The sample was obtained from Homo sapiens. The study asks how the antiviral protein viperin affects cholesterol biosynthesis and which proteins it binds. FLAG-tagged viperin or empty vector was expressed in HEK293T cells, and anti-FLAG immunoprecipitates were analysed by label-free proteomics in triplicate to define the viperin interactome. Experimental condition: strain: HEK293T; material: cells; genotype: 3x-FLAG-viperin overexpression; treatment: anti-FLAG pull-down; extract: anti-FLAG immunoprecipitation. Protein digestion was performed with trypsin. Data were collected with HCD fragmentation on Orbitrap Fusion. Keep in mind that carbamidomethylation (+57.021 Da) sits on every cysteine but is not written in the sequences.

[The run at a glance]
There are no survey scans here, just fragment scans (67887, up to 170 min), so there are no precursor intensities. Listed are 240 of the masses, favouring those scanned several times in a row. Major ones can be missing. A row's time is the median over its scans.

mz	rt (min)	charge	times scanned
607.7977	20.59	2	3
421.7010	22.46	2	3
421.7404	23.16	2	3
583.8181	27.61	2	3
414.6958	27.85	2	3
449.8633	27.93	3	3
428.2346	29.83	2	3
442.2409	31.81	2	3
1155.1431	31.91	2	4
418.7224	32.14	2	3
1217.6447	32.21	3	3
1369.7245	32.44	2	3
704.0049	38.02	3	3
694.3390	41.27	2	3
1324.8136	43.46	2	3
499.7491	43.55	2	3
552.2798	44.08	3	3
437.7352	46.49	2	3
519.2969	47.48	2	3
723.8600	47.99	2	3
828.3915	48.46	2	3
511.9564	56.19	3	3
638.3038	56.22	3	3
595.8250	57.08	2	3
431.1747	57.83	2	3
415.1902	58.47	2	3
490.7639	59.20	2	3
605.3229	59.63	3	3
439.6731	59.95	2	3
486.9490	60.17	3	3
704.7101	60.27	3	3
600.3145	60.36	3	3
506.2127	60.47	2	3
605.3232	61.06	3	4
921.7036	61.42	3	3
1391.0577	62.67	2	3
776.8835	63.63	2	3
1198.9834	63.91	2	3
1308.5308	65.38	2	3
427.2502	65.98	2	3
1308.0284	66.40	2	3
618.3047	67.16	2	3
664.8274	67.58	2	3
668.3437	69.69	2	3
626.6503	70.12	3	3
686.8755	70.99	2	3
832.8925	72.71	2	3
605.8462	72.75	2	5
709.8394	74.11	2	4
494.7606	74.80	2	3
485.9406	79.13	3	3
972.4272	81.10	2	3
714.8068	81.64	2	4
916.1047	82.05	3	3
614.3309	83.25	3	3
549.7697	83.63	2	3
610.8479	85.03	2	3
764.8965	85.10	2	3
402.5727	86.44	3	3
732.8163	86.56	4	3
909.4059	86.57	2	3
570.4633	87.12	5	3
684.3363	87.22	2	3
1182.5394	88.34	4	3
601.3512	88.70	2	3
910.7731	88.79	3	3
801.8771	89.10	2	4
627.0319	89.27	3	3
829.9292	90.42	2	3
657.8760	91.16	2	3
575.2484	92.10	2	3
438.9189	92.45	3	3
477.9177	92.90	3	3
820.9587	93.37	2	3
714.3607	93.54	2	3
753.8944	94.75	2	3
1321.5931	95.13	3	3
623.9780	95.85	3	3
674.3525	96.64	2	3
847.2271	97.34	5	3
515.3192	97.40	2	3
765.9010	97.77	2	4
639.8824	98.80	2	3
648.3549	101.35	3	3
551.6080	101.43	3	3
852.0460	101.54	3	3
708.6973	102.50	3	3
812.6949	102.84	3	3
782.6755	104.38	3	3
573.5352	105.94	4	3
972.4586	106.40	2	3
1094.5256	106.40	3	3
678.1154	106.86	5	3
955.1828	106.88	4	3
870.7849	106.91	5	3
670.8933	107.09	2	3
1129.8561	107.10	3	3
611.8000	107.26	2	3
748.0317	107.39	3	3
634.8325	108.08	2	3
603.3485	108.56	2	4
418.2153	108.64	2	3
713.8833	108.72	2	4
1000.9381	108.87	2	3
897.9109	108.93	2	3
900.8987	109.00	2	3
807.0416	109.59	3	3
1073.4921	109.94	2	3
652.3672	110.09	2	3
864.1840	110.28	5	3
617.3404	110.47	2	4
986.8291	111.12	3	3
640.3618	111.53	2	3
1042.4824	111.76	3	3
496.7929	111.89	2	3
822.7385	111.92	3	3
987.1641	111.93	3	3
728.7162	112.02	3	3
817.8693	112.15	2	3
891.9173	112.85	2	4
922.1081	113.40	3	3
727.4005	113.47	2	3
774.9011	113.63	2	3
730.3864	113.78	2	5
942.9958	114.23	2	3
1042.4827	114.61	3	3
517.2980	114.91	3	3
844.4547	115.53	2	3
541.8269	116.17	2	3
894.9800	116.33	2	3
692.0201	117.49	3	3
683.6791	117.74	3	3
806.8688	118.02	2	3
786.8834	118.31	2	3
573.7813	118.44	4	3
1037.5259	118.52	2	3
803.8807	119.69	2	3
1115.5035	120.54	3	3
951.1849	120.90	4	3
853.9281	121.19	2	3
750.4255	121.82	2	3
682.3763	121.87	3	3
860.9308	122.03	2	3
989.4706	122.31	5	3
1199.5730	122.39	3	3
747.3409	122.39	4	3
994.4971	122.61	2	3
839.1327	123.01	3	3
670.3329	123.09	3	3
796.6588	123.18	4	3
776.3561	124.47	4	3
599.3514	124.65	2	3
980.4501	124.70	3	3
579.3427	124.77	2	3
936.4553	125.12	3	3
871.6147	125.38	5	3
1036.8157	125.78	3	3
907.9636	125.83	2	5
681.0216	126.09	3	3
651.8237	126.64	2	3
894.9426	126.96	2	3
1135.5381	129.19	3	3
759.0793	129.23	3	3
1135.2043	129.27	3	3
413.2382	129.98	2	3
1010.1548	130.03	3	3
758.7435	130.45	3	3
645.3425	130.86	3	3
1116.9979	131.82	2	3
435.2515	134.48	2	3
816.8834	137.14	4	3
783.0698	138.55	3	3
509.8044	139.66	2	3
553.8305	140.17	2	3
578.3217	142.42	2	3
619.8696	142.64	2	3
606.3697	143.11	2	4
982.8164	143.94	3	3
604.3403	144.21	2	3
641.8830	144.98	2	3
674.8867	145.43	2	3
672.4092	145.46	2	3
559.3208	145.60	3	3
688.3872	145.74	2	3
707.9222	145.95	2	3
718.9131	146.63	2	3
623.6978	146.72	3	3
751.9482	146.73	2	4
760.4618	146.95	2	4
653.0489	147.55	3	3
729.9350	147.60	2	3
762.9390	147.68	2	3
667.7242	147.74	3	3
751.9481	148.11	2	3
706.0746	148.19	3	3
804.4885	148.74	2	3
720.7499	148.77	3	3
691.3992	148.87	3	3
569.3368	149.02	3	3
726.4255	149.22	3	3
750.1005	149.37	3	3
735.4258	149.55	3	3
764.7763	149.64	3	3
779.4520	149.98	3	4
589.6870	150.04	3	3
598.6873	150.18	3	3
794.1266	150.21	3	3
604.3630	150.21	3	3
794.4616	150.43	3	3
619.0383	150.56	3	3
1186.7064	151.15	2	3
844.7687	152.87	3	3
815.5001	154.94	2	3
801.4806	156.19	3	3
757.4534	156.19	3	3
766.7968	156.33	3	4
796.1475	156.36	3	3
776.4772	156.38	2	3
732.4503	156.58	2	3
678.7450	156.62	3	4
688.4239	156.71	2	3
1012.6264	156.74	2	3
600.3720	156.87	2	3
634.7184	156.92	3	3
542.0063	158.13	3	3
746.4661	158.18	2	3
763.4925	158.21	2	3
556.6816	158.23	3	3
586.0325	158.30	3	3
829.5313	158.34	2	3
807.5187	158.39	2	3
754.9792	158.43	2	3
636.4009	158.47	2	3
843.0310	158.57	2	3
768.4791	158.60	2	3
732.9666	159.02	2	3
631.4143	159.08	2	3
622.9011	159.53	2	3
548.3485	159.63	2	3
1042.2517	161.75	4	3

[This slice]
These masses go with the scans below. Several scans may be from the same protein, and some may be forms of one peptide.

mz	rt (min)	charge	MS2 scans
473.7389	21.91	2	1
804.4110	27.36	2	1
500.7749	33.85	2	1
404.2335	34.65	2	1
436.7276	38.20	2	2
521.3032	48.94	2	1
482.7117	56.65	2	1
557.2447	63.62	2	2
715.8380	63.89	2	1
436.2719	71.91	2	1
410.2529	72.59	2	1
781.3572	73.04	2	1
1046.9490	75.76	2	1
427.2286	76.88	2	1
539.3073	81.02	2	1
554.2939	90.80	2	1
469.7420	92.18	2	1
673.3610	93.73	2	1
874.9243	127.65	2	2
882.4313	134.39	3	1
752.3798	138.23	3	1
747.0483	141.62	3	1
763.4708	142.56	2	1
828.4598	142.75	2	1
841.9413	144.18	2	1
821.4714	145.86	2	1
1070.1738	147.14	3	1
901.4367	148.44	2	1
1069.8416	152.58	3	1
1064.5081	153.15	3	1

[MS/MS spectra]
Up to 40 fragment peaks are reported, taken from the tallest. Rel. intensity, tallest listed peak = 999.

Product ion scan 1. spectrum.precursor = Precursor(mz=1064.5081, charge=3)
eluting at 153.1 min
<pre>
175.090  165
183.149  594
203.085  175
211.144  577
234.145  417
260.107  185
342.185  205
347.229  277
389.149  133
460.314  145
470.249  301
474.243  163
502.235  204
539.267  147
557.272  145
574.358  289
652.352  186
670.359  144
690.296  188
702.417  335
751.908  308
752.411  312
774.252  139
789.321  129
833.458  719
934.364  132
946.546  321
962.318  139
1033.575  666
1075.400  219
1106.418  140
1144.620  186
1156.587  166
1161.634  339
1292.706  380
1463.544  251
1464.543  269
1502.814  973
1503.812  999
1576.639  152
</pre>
Likeliest peptide: AMEGLGMDEGDGEGNILPIMQSIMQNLLSK
Assignment confidence: 0.99
From: Peroxisomal biogenesis factor 19 (PEX19, P40855)
Matched peaks: y2 at 234.15 | y3 at 347.23 | y4 at 460.31 | y5 at 574.36 | y6 at 702.42 | y7 at 833.46 | y8 at 946.55 | y9 at 1033.58 | y10 at 1161.63 | y13 at 1502.81 | y13^2 at 751.91 | b2 at 203.09 | b4 at 389.15 | b5 at 502.24 | b7 at 690.30 | b9 at 934.36 | b11 at 1106.42 | b15 at 1463.54 | b16 at 1576.64 | a2 at 175.09 | a5 at 474.24 | internal LP-CO at 183.15 | internal LP at 211.14 | internal MQ at 260.11 | internal PIM at 342.19 | internal PIMQSI at 670.36 | y13^2+i at 752.41 | b15+i at 1464.54 | y13+i at 1503.81

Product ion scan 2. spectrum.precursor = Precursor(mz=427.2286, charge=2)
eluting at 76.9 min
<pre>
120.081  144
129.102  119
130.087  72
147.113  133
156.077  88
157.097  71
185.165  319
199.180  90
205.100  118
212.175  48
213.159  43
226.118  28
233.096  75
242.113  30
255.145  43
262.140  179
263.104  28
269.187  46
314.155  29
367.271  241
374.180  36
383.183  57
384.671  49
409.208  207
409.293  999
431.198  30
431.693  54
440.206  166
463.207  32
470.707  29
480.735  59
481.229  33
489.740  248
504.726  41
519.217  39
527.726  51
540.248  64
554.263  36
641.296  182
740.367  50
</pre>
Likeliest peptide: LVTMFDK
Assignment confidence: 0.99
From: Chaperone Ric-8A (RIC8A, Q9NPQ8)
Matched peaks: y1 at 147.11 | y2 at 262.14 | y3 at 409.21 | y4 at 540.25 | y5 at 641.30 | y6 at 740.37 | b2 at 213.16 | y1-H2O at 129.10 | y1-NH3 at 130.09 | a2 at 185.17 | imm. F at 120.08

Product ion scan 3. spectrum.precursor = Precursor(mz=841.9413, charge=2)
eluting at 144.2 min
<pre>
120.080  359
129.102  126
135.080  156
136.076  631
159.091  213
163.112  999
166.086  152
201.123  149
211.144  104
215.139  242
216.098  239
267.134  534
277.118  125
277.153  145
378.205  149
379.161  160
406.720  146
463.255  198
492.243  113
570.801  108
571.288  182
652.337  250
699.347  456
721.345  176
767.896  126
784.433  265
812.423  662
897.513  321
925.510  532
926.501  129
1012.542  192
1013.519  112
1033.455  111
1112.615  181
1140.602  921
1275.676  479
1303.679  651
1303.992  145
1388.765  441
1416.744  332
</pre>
Likeliest peptide: GRDLEQILSQYITF
Assignment confidence: 0.99
From: Uridine-cytidine kinase 2 (UCK2, Q9BZX2)
Matched peaks: y1 at 166.09 | y2 at 267.13 | y9 at 1112.62 | b5 at 571.29 | b6 at 699.35 | b7 at 812.42 | b7^2 at 406.72 | b8 at 925.51 | b8^2 at 463.26 | b9 at 1012.54 | b10 at 1140.60 | b10^2 at 570.80 | b11 at 1303.68 | b11^2 at 652.34 | b12 at 1416.74 | a7 at 784.43 | a8 at 897.51 | a11 at 1275.68 | internal LS at 201.12 | internal IT at 215.14 | internal SQ at 216.10 | internal YI at 277.15 | internal YIT at 378.21 | internal SQY at 379.16 | internal LSQY at 492.24 | imm. F at 120.08 | imm. Y at 136.08

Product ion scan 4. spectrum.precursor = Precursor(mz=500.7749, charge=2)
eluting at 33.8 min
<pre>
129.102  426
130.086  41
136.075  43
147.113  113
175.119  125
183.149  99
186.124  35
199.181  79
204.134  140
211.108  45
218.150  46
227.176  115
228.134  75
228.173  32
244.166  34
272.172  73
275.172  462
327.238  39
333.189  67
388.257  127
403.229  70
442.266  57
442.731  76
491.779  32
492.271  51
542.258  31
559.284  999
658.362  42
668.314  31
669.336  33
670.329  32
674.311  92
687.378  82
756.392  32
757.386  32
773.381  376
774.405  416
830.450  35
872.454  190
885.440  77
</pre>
Likeliest peptide: KVVDPETGR
Assignment confidence: 0.99
From: ADP-ribosylation factor-like protein 6-interacting protein 4 (ARL6IP4, Q66PJ3)
Matched peaks: y1 at 175.12 | y3 at 333.19 | y5 at 559.28 | y6 at 674.31 | y7 at 773.38 | y8 at 872.45 | b2 at 228.17 | b3 at 327.24 | b4 at 442.27 | y5-NH3 at 542.26

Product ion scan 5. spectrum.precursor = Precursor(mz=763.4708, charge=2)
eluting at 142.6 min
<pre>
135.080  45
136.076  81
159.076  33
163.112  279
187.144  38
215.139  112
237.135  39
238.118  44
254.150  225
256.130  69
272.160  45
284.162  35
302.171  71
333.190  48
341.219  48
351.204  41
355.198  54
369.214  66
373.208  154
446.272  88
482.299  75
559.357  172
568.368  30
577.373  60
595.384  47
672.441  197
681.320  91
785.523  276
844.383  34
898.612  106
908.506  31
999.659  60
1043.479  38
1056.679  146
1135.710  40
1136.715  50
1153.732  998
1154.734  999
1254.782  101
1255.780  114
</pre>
Likeliest peptide: ASITPGTILIILTGR
Assignment confidence: 0.99
From: Large ribosomal subunit protein eL6 (RPL6, Q02878)
Matched peaks: y3 at 333.19 | y4 at 446.27 | y5 at 559.36 | y6 at 672.44 | y7 at 785.52 | y8 at 898.61 | y9 at 999.66 | y10 at 1056.68 | y11 at 1153.73 | y11^2 at 577.37 | y12 at 1254.78 | b2 at 159.08 | b3 at 272.16 | b4 at 373.21 | y11-H2O at 1135.71 | y11-NH3 at 1136.72 | y11-H2O^2 at 568.37 | b3-H2O at 254.15 | b4-H2O at 355.20 | internal IT-CO at 187.14 | internal IT at 215.14 | internal TPG-H2O at 238.12 | internal TPG at 256.13 | internal SIT-H2O at 284.16 | internal SIT at 302.17 | internal ITPG at 369.21 | internal PGTIL at 482.30 | internal PGTILI at 595.38 | y11+i at 1154.73 | y12+i at 1255.78

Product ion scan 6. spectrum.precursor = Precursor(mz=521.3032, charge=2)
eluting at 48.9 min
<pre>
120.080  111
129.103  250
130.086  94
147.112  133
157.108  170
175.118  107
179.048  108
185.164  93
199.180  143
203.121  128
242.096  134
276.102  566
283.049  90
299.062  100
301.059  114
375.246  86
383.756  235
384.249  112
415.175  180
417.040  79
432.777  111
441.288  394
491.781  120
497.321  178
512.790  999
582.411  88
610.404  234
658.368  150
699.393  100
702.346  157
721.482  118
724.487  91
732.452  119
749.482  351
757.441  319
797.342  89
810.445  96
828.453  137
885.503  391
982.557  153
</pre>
Likeliest peptide: RQVLIRPC
Assignment confidence: 0.99
From: Small ribosomal subunit protein uS8 (RPS15A, P62244)
Matched peaks: y1 at 179.05 | y2 at 276.10 | y5 at 658.37 | y6 at 757.44 | y7 at 885.50 | b4 at 497.32 | b5 at 610.40 | b6^2 at 383.76 | y3-NH3 at 415.18 | b6-NH3 at 749.48 | b6-NH3^2 at 375.25 | a5 at 582.41 | p-NH3^2 at 512.79

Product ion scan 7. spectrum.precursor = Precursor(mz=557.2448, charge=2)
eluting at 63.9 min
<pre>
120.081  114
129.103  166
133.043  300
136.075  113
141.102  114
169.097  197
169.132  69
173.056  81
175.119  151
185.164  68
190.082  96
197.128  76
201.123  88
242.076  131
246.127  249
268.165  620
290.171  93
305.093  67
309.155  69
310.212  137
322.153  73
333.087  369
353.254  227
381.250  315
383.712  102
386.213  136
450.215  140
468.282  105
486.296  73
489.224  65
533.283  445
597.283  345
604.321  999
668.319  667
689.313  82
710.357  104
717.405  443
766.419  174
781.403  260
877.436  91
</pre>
Likeliest peptide: GDCLAFQM(+15.99)R
Assignment confidence: 0.99
From: ADP-ribosylation factor-like protein 6-interacting protein 4 (ARL6IP4, Q66PJ3)
Matched peaks: y1 at 175.12 | y2 at 322.15 | y3 at 450.22 | y4 at 597.28 | y5 at 668.32 | y6 at 781.40 | b2 at 173.06 | b3 at 333.09 | y3-CH4SO at 386.21 | y4-CH4SO at 533.28 | y5-CH4SO at 604.32 | y6-CH4SO at 717.41 | y7-CH4SO at 877.44 | a3 at 305.09 | imm. F at 120.08 | imm. C(cam) at 133.04

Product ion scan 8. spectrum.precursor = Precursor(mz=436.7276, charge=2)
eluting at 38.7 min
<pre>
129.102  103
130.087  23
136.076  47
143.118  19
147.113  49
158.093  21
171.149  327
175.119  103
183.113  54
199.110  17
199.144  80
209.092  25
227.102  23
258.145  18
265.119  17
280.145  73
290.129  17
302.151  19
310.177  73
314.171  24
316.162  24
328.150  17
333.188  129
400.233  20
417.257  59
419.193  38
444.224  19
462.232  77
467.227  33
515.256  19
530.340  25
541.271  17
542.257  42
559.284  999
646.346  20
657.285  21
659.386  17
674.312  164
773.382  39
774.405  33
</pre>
Relative to scan 4, this peptide measures about 128.09 Da lighter. Recurring here: that scan's y1, y3, y5, y6 and y7. Shifted by that mass: scan 4's b3 to 199.14 (b2 here), b4 to 314.17 (b3 here).
Likeliest peptide: VVDPETGR
Assignment confidence: 0.99
From: ADP-ribosylation factor-like protein 6-interacting protein 4 (ARL6IP4, Q66PJ3)
Matched peaks: y1 at 175.12 | y3 at 333.19 | y4 at 462.23 | y5 at 559.28 | y5^2 at 280.15 | y6 at 674.31 | y7 at 773.38 | b2 at 199.14 | b3 at 314.17 | y1-NH3 at 158.09 | y3-NH3 at 316.16 | y4-H2O at 444.22 | y5-H2O at 541.27 | y5-NH3 at 542.26 | y6-NH3 at 657.29 | a2 at 171.15 | internal PE-H2O at 209.09 | internal PE at 227.10 | internal PET at 328.15

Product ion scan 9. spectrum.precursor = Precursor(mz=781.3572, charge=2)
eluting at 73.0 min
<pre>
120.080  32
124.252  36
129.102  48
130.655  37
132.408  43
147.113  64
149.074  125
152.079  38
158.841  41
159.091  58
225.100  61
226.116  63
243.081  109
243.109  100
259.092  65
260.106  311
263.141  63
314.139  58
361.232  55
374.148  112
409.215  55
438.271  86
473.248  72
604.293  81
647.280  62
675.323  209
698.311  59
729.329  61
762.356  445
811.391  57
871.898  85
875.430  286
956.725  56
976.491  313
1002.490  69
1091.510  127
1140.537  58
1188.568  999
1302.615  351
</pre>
Likeliest peptide: MQNPDTLSAMSNPR
Assignment confidence: 0.99
From: Ubiquilin-1 (UBQLN1, Q9UMX0) (or a close relative)
Matched peaks: y4 at 473.25 | y5 at 604.29 | y6 at 675.32 | y7 at 762.36 | y8 at 875.43 | y9 at 976.49 | y10 at 1091.51 | y11 at 1188.57 | y12 at 1302.62 | b2 at 260.11 | b3 at 374.15 | b2-NH3 at 243.08 | internal QN at 243.11

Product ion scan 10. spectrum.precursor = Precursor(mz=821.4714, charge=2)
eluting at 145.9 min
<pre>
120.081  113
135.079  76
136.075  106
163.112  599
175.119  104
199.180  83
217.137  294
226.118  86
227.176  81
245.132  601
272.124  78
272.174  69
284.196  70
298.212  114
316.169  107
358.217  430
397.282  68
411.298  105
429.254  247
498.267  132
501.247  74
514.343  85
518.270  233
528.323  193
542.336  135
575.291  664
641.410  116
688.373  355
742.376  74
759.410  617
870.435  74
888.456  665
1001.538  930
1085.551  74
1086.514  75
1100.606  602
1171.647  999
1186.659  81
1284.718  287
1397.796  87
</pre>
Likeliest peptide: MLLIAVLEAIGGQASR
Assignment confidence: 0.99
From: Importin-13 (IPO13, O94829)
Matched peaks: y1 at 175.12 | y5 at 518.27 | y6 at 575.29 | y7 at 688.37 | y8 at 759.41 | y9 at 888.46 | y10 at 1001.54 | y11 at 1100.61 | y12 at 1171.65 | y13 at 1284.72 | y14 at 1397.80 | b2 at 245.13 | b3 at 358.22 | b5 at 542.34 | b6 at 641.41 | y5-NH3 at 501.25 | y8-NH3 at 742.38 | y9-H2O at 870.44 | a2 at 217.14 | a5 at 514.34 | internal LL-CO at 199.18 | internal LL at 227.18 | internal IAV at 284.20 | internal LIA at 298.21 | internal LIAV at 397.28 | internal LLIA at 411.30

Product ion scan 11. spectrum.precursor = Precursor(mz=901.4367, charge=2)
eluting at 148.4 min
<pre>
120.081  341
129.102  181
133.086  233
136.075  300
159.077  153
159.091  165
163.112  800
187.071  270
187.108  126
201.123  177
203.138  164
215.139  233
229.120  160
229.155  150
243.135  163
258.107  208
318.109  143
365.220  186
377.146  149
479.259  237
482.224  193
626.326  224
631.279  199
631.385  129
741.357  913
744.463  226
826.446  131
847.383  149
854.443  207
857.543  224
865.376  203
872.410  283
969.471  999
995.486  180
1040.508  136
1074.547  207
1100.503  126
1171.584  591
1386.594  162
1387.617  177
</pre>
Likeliest peptide: ELAGEMPPGLNFDLDAL
Assignment confidence: 0.85
From: Peroxisomal biogenesis factor 19 (PEX19, P40855)
Matched peaks: y2 at 203.14 | y10 at 1074.55 | y11 at 1171.58 | b2 at 243.14 | b6 at 631.28 | b10 at 995.49 | b5-H2O at 482.22 | a2 at 215.14 | internal AGE at 258.11 | internal GEM at 318.11 | internal PPGL at 365.22 | internal NFD at 377.15 | internal PPGLN at 479.26 | internal PPGLNF at 626.33 | imm. F at 120.08

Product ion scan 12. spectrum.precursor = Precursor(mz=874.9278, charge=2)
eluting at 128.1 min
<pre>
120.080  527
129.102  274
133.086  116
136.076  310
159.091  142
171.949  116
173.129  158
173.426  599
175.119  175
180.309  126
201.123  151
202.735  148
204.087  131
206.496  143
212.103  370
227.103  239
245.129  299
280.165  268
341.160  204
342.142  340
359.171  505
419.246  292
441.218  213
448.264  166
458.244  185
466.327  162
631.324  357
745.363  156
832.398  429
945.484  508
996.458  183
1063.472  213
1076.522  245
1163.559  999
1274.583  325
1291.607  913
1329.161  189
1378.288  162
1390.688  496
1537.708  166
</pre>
Likeliest peptide: NPFVQSMLSNPDLMR
Assignment confidence: 0.99
From: Ubiquilin-1 (UBQLN1, Q9UMX0) (or a close relative)
Matched peaks: y1 at 175.12 | y3 at 419.25 | y5 at 631.32 | y6 at 745.36 | y7 at 832.40 | y8 at 945.48 | y9 at 1076.52 | y10 at 1163.56 | y11 at 1291.61 | y12 at 1390.69 | b2 at 212.10 | b3 at 359.17 | b4 at 458.24 | y11-NH3 at 1274.58 | b3-H2O at 341.16 | b3-NH3 at 342.14 | b4-NH3 at 441.22 | internal LS-CO at 173.13 | internal LS at 201.12 | internal PF at 245.13 | imm. F at 120.08

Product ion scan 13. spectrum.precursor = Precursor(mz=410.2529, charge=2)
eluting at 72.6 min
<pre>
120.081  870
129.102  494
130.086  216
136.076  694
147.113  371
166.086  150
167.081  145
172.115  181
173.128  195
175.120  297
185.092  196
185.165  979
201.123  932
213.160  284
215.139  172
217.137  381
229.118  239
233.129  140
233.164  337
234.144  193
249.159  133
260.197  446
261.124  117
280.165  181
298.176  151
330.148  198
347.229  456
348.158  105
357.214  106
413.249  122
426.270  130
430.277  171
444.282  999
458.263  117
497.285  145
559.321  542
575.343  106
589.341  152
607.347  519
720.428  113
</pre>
Likeliest peptide: VLYPSLK
Assignment confidence: 0.99
From: Peroxisomal biogenesis factor 19 (PEX19, P40855)
Matched peaks: y1 at 147.11 | y2 at 260.20 | y3 at 347.23 | y4 at 444.28 | y5 at 607.35 | y6 at 720.43 | b2 at 213.16 | y1-H2O at 129.10 | y1-NH3 at 130.09 | y4-H2O at 426.27 | y5-H2O at 589.34 | a2 at 185.17 | internal PS-H2O at 167.08 | internal SL-CO at 173.13 | internal PS at 185.09 | internal SL at 201.12 | internal YP-CO at 233.13 | internal YP at 261.12 | internal PSL-H2O at 280.17 | internal PSL at 298.18 | internal YPS-H2O at 330.15 | internal YPS at 348.16 | imm. Y at 136.08

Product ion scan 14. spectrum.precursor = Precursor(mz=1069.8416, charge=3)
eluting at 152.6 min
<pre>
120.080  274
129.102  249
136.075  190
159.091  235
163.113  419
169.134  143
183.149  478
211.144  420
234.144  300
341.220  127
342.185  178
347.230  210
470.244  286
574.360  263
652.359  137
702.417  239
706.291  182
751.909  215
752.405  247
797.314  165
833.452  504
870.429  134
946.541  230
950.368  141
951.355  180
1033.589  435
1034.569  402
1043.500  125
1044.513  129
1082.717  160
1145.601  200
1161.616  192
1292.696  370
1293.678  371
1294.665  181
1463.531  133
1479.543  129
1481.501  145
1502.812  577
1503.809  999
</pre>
Likeliest peptide: AMEGLGM(+15.99)DEGDGEGNILPIMQSIMQNLLSK
Assignment confidence: 0.50
Other candidates: AM(+15.99)EGLGMDEGDGEGNILPIMQSIMQNLLSK (0.40)
These differ only in where the modification sits.
From: Peroxisomal biogenesis factor 19 (PEX19, P40855)
Matched peaks under the best match: y2 at 234.14 | y3 at 347.23 | y5 at 574.36 | y6 at 702.42 | y7 at 833.45 | y8 at 946.54 | y9 at 1033.59 | y10 at 1161.62 | y11 at 1292.70 | y13 at 1502.81 | y13^2 at 751.91 | b7 at 706.29 | b9 at 950.37 | b15 at 1479.54 | y1-H2O at 129.10 | y19-H2O^2 at 1034.57 | internal LP-CO at 183.15 | internal LP at 211.14 | internal NIL at 341.22 | internal PIM at 342.19 | internal PIMQ at 470.24 | y13^2+i at 752.41 | y13+i at 1503.81

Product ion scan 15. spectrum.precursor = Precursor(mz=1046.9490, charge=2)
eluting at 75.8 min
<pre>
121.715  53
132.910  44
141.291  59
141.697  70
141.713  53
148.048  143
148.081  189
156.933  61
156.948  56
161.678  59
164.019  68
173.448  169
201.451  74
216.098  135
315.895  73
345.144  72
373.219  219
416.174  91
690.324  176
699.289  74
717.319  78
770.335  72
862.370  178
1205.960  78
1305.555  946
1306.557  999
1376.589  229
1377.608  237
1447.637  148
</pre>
Likeliest peptide: SQEATEAAPSCVGDMADTPR
Assignment confidence: 0.90
From: Septin-9 (SEPTIN9, Q9UHD8)
Matched peaks: y3 at 373.22 | y6 at 690.32 | y8 at 862.37 | y12 at 1305.56 | y13 at 1376.59 | y14 at 1447.64 | b2 at 216.10 | b3 at 345.14 | b4 at 416.17 | b7-H2O at 699.29 | b8-H2O at 770.34 | y12+i at 1306.56

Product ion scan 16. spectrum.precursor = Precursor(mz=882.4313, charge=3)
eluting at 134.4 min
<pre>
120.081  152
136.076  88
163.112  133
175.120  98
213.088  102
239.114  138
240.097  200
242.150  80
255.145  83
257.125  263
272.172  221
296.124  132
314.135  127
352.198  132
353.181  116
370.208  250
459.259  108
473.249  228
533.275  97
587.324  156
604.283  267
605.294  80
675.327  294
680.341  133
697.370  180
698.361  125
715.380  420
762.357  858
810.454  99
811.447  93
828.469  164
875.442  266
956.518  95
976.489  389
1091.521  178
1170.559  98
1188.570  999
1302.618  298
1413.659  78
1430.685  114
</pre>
Relative to scan 9, this peptide measures about 1083.57 Da heavier. Recurring here: that scan's y5, y6, y7, y8, y9, y10, y11 and y12.
Likeliest peptide: QQLPTFLQQMQNPDTLSAMSNPR
Assignment confidence: 0.99
From: Ubiquilin-1 (UBQLN1, Q9UMX0)
Matched peaks: y1 at 175.12 | y2 at 272.17 | y4 at 473.25 | y5 at 604.28 | y6 at 675.33 | y7 at 762.36 | y8 at 875.44 | y9 at 976.49 | y10 at 1091.52 | y11 at 1188.57 | y12 at 1302.62 | y13 at 1430.69 | b2 at 257.13 | b3 at 370.21 | b6 at 715.38 | b7 at 828.47 | b8 at 956.52 | y2-NH3 at 255.15 | y11-H2O at 1170.56 | y13-NH3 at 1413.66 | b2-H2O at 239.11 | b2-NH3 at 240.10 | b3-H2O at 352.20 | b3-NH3 at 353.18 | b6-H2O at 697.37 | b6-NH3 at 698.36 | b7-H2O at 810.45 | b7-NH3 at 811.45 | internal PD at 213.09 | internal QL at 242.15 | internal PDT-H2O at 296.12 | internal PDT at 314.14 | internal LPTF at 459.26 | internal PTFLQ at 587.32 | imm. F at 120.08

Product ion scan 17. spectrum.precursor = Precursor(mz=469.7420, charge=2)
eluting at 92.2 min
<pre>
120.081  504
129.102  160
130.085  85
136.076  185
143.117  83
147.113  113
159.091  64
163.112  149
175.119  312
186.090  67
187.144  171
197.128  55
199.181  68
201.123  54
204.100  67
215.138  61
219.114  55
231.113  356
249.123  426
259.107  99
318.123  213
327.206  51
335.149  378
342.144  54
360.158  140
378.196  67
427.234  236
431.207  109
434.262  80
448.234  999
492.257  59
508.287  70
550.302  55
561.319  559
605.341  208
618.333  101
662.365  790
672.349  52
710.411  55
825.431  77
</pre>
Likeliest peptide: EFTLLCR
Assignment confidence: 0.99
From: Importin-13 (IPO13, O94829)
Matched peaks: y1 at 175.12 | y2 at 335.15 | y3 at 448.23 | y4 at 561.32 | y5 at 662.37 | y2-NH3 at 318.12 | y3-NH3 at 431.21 | b2-H2O at 259.11 | b3-H2O at 360.16 | a2 at 249.12 | internal TL-CO at 187.14 | internal TL-H2O at 197.13 | internal TL at 215.14 | imm. F at 120.08

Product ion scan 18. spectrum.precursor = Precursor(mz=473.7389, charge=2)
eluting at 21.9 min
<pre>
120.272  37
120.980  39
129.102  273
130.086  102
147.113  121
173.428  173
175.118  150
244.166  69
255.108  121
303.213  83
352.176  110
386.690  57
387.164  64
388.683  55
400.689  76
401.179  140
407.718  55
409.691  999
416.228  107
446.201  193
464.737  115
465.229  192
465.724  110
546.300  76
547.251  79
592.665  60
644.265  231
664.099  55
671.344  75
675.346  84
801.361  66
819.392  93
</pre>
Likeliest peptide: DREQDRK
Assignment confidence: 0.99
From: Luc7-like protein 3 (LUC7L3, O95232)
Matched peaks: y1 at 147.11 | y2 at 303.21 | y4 at 546.30 | y5 at 675.35 | y6^2 at 416.23 | b3 at 401.18 | b5 at 644.27 | b6^2 at 400.69 | y1-H2O at 129.10 | y1-NH3 at 130.09 | y6-NH3^2 at 407.72 | b2-NH3 at 255.11 | p-H2O^2 at 464.74 | p-NH3^2 at 465.23

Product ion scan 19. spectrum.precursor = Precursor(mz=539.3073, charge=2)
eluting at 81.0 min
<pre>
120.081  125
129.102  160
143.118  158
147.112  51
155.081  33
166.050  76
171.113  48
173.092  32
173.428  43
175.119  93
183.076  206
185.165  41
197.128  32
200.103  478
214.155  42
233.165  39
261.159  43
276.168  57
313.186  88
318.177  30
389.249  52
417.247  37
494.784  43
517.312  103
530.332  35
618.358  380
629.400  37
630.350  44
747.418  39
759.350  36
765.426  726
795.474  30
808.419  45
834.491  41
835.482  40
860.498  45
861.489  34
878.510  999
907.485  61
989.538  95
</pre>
Likeliest peptide: AQLFTQITR
Assignment confidence: 0.99
From: Importin-13 (IPO13, O94829)
Matched peaks: y1 at 175.12 | y2 at 276.17 | y3 at 389.25 | y4 at 517.31 | y5 at 618.36 | y6 at 765.43 | y7 at 878.51 | b2 at 200.10 | b3 at 313.19 | y6-H2O at 747.42 | y7-H2O at 860.50 | y7-NH3 at 861.49 | y8-NH3 at 989.54 | y8-H2O^2 at 494.78 | b2-NH3 at 183.08 | internal LF-CO at 233.17 | internal LF at 261.16 | imm. F at 120.08

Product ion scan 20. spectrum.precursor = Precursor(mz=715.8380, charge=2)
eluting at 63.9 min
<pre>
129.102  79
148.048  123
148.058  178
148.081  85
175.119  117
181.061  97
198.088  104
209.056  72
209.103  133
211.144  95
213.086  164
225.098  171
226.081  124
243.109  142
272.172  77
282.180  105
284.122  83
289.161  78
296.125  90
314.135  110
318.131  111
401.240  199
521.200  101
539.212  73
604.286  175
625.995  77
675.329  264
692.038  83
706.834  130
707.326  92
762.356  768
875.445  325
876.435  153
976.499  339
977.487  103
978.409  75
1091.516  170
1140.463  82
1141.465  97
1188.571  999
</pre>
Against scan 9, the neutral mass is about 131.04 Da lighter. Recurring here: that scan's y5, y6, y7, y8, y9, y10 and y11. Moved by the same mass: scan 9's b3 to 243.11 (b2 here).
Likeliest peptide: QNPDTLSAMSNPR
Assignment confidence: 0.99
From: Ubiquilin-1 (UBQLN1, Q9UMX0) (or a close relative)
Matched peaks: y1 at 175.12 | y2 at 272.17 | y5 at 604.29 | y6 at 675.33 | y7 at 762.36 | y8 at 875.45 | y9 at 976.50 | y10 at 1091.52 | y11 at 1188.57 | b2 at 243.11 | b2-H2O at 225.10 | b2-NH3 at 226.08 | b5-NH3 at 539.21 | p-H2O^2 at 706.83 | p-NH3^2 at 707.33 | internal PD at 213.09 | internal PDT-H2O at 296.13 | internal PDT at 314.14

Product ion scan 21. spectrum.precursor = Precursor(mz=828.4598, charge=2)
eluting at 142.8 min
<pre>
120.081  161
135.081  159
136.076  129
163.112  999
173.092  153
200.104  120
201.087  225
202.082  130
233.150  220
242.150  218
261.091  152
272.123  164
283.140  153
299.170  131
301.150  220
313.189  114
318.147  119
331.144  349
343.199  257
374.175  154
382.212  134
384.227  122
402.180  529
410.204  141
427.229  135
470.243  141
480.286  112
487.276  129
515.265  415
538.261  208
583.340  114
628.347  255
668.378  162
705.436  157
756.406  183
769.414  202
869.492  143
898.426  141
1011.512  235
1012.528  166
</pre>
Likeliest peptide: AMQALLQIQQGLQTL
Assignment confidence: 0.99
From: Ubiquilin-1 (UBQLN1, Q9UMX0) (or a close relative)
Matched peaks: y2 at 233.15 | b3 at 331.14 | b4 at 402.18 | b5 at 515.27 | b6 at 628.35 | b7 at 756.41 | b8 at 869.49 | y3-H2O at 343.20 | y7-H2O at 769.41 | internal QGL at 299.17 | internal QAL at 313.19 | internal IQQG at 427.23

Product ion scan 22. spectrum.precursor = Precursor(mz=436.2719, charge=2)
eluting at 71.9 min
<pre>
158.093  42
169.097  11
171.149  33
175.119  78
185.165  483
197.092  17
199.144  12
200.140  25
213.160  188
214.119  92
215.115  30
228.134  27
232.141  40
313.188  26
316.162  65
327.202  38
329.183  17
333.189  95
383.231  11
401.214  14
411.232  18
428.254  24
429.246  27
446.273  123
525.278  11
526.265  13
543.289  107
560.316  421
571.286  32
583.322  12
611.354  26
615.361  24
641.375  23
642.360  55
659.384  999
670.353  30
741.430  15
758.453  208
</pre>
Likeliest peptide: IVVNLTGR
Assignment confidence: 0.99
From: Small ribosomal subunit protein uS8 (RPS15A, P62244)
Matched peaks: y1 at 175.12 | y2 at 232.14 | y3 at 333.19 | y4 at 446.27 | y5 at 560.32 | y6 at 659.38 | y7 at 758.45 | b2 at 213.16 | y1-NH3 at 158.09 | y2-NH3 at 215.12 | y3-NH3 at 316.16 | y4-NH3 at 429.25 | y5-NH3 at 543.29 | y6-H2O at 641.38 | y6-NH3 at 642.36 | y7-NH3 at 741.43 | a2 at 185.17 | internal VV-CO at 171.15 | internal VV at 199.14 | internal NL-CO at 200.14 | internal VN at 214.12 | internal NL at 228.13 | internal VVN at 313.19 | internal VNL at 327.20 | internal NLT at 329.18 | internal VNLT at 428.25

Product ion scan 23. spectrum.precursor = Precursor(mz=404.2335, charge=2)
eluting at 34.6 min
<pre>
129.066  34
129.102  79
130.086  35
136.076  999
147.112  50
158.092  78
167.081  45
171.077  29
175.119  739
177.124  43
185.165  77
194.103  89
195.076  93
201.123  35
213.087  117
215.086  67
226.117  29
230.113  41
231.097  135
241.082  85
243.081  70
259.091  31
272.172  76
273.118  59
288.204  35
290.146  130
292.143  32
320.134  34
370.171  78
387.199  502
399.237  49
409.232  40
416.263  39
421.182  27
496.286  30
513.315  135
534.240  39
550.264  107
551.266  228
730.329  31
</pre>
Likeliest peptide: KAAQPHR
Assignment confidence: 0.45
From: Tripartite motif-containing protein 26 (TRIM26, Q12899), if the peptide is right
Matched peaks: y1 at 175.12 | y3 at 409.23 | b4 at 399.24 | b5 at 496.29 | y1-NH3 at 158.09

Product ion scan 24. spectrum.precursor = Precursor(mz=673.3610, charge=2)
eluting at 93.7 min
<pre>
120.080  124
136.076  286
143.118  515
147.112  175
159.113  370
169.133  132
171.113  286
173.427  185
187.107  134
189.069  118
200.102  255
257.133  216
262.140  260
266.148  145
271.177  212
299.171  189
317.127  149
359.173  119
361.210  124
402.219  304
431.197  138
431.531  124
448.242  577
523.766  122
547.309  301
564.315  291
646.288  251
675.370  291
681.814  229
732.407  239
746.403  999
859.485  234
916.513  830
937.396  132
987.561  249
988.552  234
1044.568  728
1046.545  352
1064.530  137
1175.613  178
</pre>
Likeliest peptide: GLMGAGIAQVSVDK
Assignment confidence: 0.99
From: Trifunctional enzyme subunit alpha, mitochondrial (HADHA, P40939)
Matched peaks: y1 at 147.11 | y2 at 262.14 | y3 at 361.21 | y4 at 448.24 | y5 at 547.31 | y6 at 675.37 | y7 at 746.40 | y8 at 859.49 | y9 at 916.51 | y10 at 987.56 | y11 at 1044.57 | y12 at 1175.61 | b2 at 171.11 | b4 at 359.17 | a2 at 143.12 | internal VS-CO at 159.11 | internal VS at 187.11 | internal MG at 189.07 | internal AQ at 200.10 | internal AQV at 299.17 | internal MGAG at 317.13

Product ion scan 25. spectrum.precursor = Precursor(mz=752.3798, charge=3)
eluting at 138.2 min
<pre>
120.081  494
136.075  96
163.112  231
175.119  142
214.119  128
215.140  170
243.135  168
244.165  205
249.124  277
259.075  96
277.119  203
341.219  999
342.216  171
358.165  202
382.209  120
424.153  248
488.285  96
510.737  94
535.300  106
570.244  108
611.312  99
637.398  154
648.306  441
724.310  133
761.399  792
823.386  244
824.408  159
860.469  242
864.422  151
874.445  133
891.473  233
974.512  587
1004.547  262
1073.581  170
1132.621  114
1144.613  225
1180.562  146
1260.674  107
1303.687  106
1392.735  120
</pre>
Likeliest peptide: FEM(+15.99)VLDLMQQLQDLGHPPK
Assignment confidence: 0.98
From: Peroxisomal biogenesis factor 19 (PEX19, P40855)
Matched peaks: y2 at 244.17 | y3 at 341.22 | y5 at 535.30 | y7^2 at 382.21 | y8 at 891.47 | y9 at 1004.55 | y10 at 1132.62 | y11 at 1260.67 | b2 at 277.12 | b3 at 424.15 | b7 at 864.42 | y8-NH3 at 874.45 | a2 at 249.12 | imm. F at 120.08

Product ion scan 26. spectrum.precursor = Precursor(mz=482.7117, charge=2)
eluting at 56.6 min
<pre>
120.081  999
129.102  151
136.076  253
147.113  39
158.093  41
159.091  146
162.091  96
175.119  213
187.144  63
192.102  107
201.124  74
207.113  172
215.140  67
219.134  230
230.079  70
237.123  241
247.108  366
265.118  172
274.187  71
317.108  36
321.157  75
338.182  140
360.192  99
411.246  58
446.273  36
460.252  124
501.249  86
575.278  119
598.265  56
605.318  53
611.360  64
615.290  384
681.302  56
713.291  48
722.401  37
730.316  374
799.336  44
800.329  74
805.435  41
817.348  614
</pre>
Likeliest peptide: FSDNYYR
Assignment confidence: 0.99
From: Transcription initiation factor TFIID subunit 2 (TAF2, Q6P1X5)
Matched peaks: y1 at 175.12 | y2 at 338.18 | y3 at 501.25 | y4 at 615.29 | y5 at 730.32 | y6 at 817.35 | y1-NH3 at 158.09 | y2-NH3 at 321.16 | y4-NH3 at 598.27 | y5-NH3 at 713.29 | y6-H2O at 799.34 | y6-NH3 at 800.33 | a2 at 207.11 | internal DN at 230.08 | internal SDN at 317.11 | imm. F at 120.08 | imm. Y at 136.08

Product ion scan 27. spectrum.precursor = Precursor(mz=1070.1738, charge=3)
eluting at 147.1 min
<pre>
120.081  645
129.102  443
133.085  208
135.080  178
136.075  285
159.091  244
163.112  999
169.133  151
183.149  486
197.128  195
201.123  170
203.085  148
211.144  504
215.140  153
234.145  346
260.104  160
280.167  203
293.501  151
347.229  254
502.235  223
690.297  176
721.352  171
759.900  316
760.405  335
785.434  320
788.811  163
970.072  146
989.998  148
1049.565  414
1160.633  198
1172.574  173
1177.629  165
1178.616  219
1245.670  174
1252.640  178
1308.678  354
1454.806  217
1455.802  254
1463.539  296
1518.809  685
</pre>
Likeliest peptide: AMEGLGMDEGDGEGNILPIMQSIM(+15.99)QNLLSK via the M+1 peak
Assignment confidence: 0.90
From: Peroxisomal biogenesis factor 19 (PEX19, P40855)
Matched peaks: y2 at 234.15 | y3 at 347.23 | y9 at 1049.57 | y10 at 1177.63 | y11 at 1308.68 | y13 at 1518.81 | y13^2 at 759.90 | b2 at 203.09 | b5 at 502.24 | b7 at 690.30 | b15 at 1463.54 | y1-H2O at 129.10 | y13-CH4SO at 1454.81 | y13^2+i at 760.41 | y13-CH4SO+i at 1455.80

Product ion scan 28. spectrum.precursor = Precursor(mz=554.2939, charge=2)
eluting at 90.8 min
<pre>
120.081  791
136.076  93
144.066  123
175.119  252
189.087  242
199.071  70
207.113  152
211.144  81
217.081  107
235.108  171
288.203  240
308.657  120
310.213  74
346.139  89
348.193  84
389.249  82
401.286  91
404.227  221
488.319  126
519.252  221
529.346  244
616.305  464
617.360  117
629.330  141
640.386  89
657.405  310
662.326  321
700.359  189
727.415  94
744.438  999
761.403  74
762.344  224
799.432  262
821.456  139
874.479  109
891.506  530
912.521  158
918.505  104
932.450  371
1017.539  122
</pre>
Likeliest peptide: DTFSQQILR
Assignment confidence: 0.99
From: Importin-13 (IPO13, O94829)
Matched peaks: y1 at 175.12 | y2 at 288.20 | y3 at 401.29 | y4 at 529.35 | y5 at 657.41 | y6 at 744.44 | y7 at 891.51 | b2 at 217.08 | y6-NH3 at 727.42 | y7-NH3 at 874.48 | b2-H2O at 199.07 | b3-H2O at 346.14 | a2 at 189.09 | internal FS-CO at 207.11 | internal FS at 235.11 | imm. F at 120.08
Likely interfering peptide: VPLVAPEDLR/2 at m/z 554.82, with b3 at 310.21 | y5 at 629.33 | y6 at 700.36 | y7 at 799.43 | y8 at 912.52

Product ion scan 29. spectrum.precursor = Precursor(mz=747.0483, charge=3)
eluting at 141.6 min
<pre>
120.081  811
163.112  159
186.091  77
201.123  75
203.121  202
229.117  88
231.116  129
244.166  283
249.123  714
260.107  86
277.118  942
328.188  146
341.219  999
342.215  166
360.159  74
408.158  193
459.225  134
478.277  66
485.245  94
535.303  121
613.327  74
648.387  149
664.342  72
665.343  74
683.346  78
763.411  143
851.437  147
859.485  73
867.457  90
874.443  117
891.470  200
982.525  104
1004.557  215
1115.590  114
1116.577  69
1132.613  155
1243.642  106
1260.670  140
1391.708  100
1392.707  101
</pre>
Against scan 25, this peptide measures about 15.99 Da lighter. Recurring here: scan 25's b2, y2, y3, y5, y8, y9, y10 and y11. Shifted by that mass: scan 25's b3 to 408.16.
Likeliest peptide: FEMVLDLMQQLQDLGHPPK
Assignment confidence: 0.99
From: Peroxisomal biogenesis factor 19 (PEX19, P40855)
Matched peaks: y2 at 244.17 | y3 at 341.22 | y4 at 478.28 | y5 at 535.30 | y6 at 648.39 | y7 at 763.41 | y8 at 891.47 | y9 at 1004.56 | y10 at 1132.61 | y11 at 1260.67 | y12 at 1391.71 | b2 at 277.12 | b3 at 408.16 | y8-NH3 at 874.44 | y10-NH3 at 1115.59 | y11-NH3 at 1243.64 | a2 at 249.12 | internal LD-CO at 201.12 | internal MV-CO at 203.12 | internal LD at 229.12 | internal MV at 231.12 | internal MQ at 260.11 | internal VLD at 328.19 | internal EMV at 360.16 | internal MVLD at 459.23 | imm. F at 120.08 | y12+i at 1392.71

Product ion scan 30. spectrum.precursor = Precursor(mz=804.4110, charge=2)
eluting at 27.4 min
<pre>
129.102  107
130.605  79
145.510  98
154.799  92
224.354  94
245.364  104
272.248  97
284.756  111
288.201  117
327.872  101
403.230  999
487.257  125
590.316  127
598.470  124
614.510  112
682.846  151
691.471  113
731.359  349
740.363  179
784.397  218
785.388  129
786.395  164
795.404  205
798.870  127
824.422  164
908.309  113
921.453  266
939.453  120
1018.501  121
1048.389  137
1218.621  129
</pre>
Likeliest peptide: KDKDSIHGHSQLDK
Assignment confidence: 0.99
From: OTU domain-containing protein 4 (OTUD4, Q01804)
Matched peaks: y5 at 590.32 | y7 at 784.40 | y8 at 921.45 | y12^2 at 682.85 | y13^2 at 740.36 | b4 at 487.26 | b7 at 824.42 | b9 at 1018.50 | b13^2 at 731.36 | y1-H2O at 129.10 | p-H2O^2 at 795.40

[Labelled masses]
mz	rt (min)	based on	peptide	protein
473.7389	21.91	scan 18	DREQDRK	LUC7L3
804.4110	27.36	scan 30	KDKDSIHGHSQLDK	OTUD4
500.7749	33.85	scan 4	KVVDPETGR	ARL6IP4
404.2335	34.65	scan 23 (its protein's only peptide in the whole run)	KAAQPHR (only a guess)	TRIM26, if the peptide is right (rests on one peptide)
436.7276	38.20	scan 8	VVDPETGR	ARL6IP4
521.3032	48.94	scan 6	RQVLIRPC	RPS15A
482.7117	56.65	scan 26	FSDNYYR	TAF2
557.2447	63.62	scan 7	GDCLAFQM(+15.99)R	ARL6IP4
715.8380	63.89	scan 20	QNPDTLSAMSNPR	UBQLN1 (or a close relative)
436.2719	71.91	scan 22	IVVNLTGR	RPS15A
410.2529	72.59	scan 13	VLYPSLK	PEX19
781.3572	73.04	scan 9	MQNPDTLSAMSNPR	UBQLN1 (or a close relative)
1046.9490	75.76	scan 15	SQEATEAAPSCVGDMADTPR	SEPTIN9
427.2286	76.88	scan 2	LVTMFDK	RIC8A
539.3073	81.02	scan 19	AQLFTQITR	IPO13
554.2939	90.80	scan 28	DTFSQQILR	IPO13
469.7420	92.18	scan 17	EFTLLCR	IPO13
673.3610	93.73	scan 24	GLMGAGIAQVSVDK	HADHA
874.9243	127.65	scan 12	NPFVQSMLSNPDLMR	UBQLN1 (or a close relative)
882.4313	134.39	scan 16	QQLPTFLQQMQNPDTLSAMSNPR	UBQLN1
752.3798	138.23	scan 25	FEM(+15.99)VLDLMQQLQDLGHPPK	PEX19
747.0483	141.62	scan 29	FEMVLDLMQQLQDLGHPPK	PEX19
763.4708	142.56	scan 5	ASITPGTILIILTGR	RPL6
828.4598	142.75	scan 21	AMQALLQIQQGLQTL	UBQLN1 (or a close relative)
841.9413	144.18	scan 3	GRDLEQILSQYITF	UCK2
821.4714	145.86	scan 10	MLLIAVLEAIGGQASR	IPO13
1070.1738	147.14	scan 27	AMEGLGMDEGDGEGNILPIMQSIM(+15.99)QNLLSK via the M+1 peak	PEX19
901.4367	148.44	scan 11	ELAGEMPPGLNFDLDAL	PEX19
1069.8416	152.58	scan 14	AMEGLGM(+15.99)DEGDGEGNILPIMQSIMQNLLSK (site uncertain)	PEX19
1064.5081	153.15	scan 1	AMEGLGMDEGDGEGNILPIMQSIMQNLLSK	PEX19

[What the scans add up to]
- Scans 1, 11, 13, 14, 25, 27 and 29: 4 peptides of Peroxisomal biogenesis factor 19 (PEX19, P40855). These scans cover residues 156-185, 187-193 and 248-283 of its 299 residues.
- Scans 4, 7 and 8: 3 peptides of ADP-ribosylation factor-like protein 6-interacting protein 4 (ARL6IP4, Q66PJ3). These scans cover residues 186-194 and 224-232 of its 237 residues.
- Scans 6 and 22: 2 peptides of Small ribosomal subunit protein uS8 (RPS15A, P62244). These scans cover residues 23-30 and 61-68 of its 130 residues.
- Scans 9, 12, 16, 20 and 21: 5 peptides of Ubiquilin-1 (UBQLN1, Q9UMX0). These scans cover residues 192-206 and 436-473 of its 589 residues. 4 of the peptides could also come from a close relative.
- Scans 10, 17, 19 and 28: 4 peptides of Importin-13 (IPO13, O94829). These scans cover residues 103-111, 864-879, 924-932 and 946-952 of its 963 residues.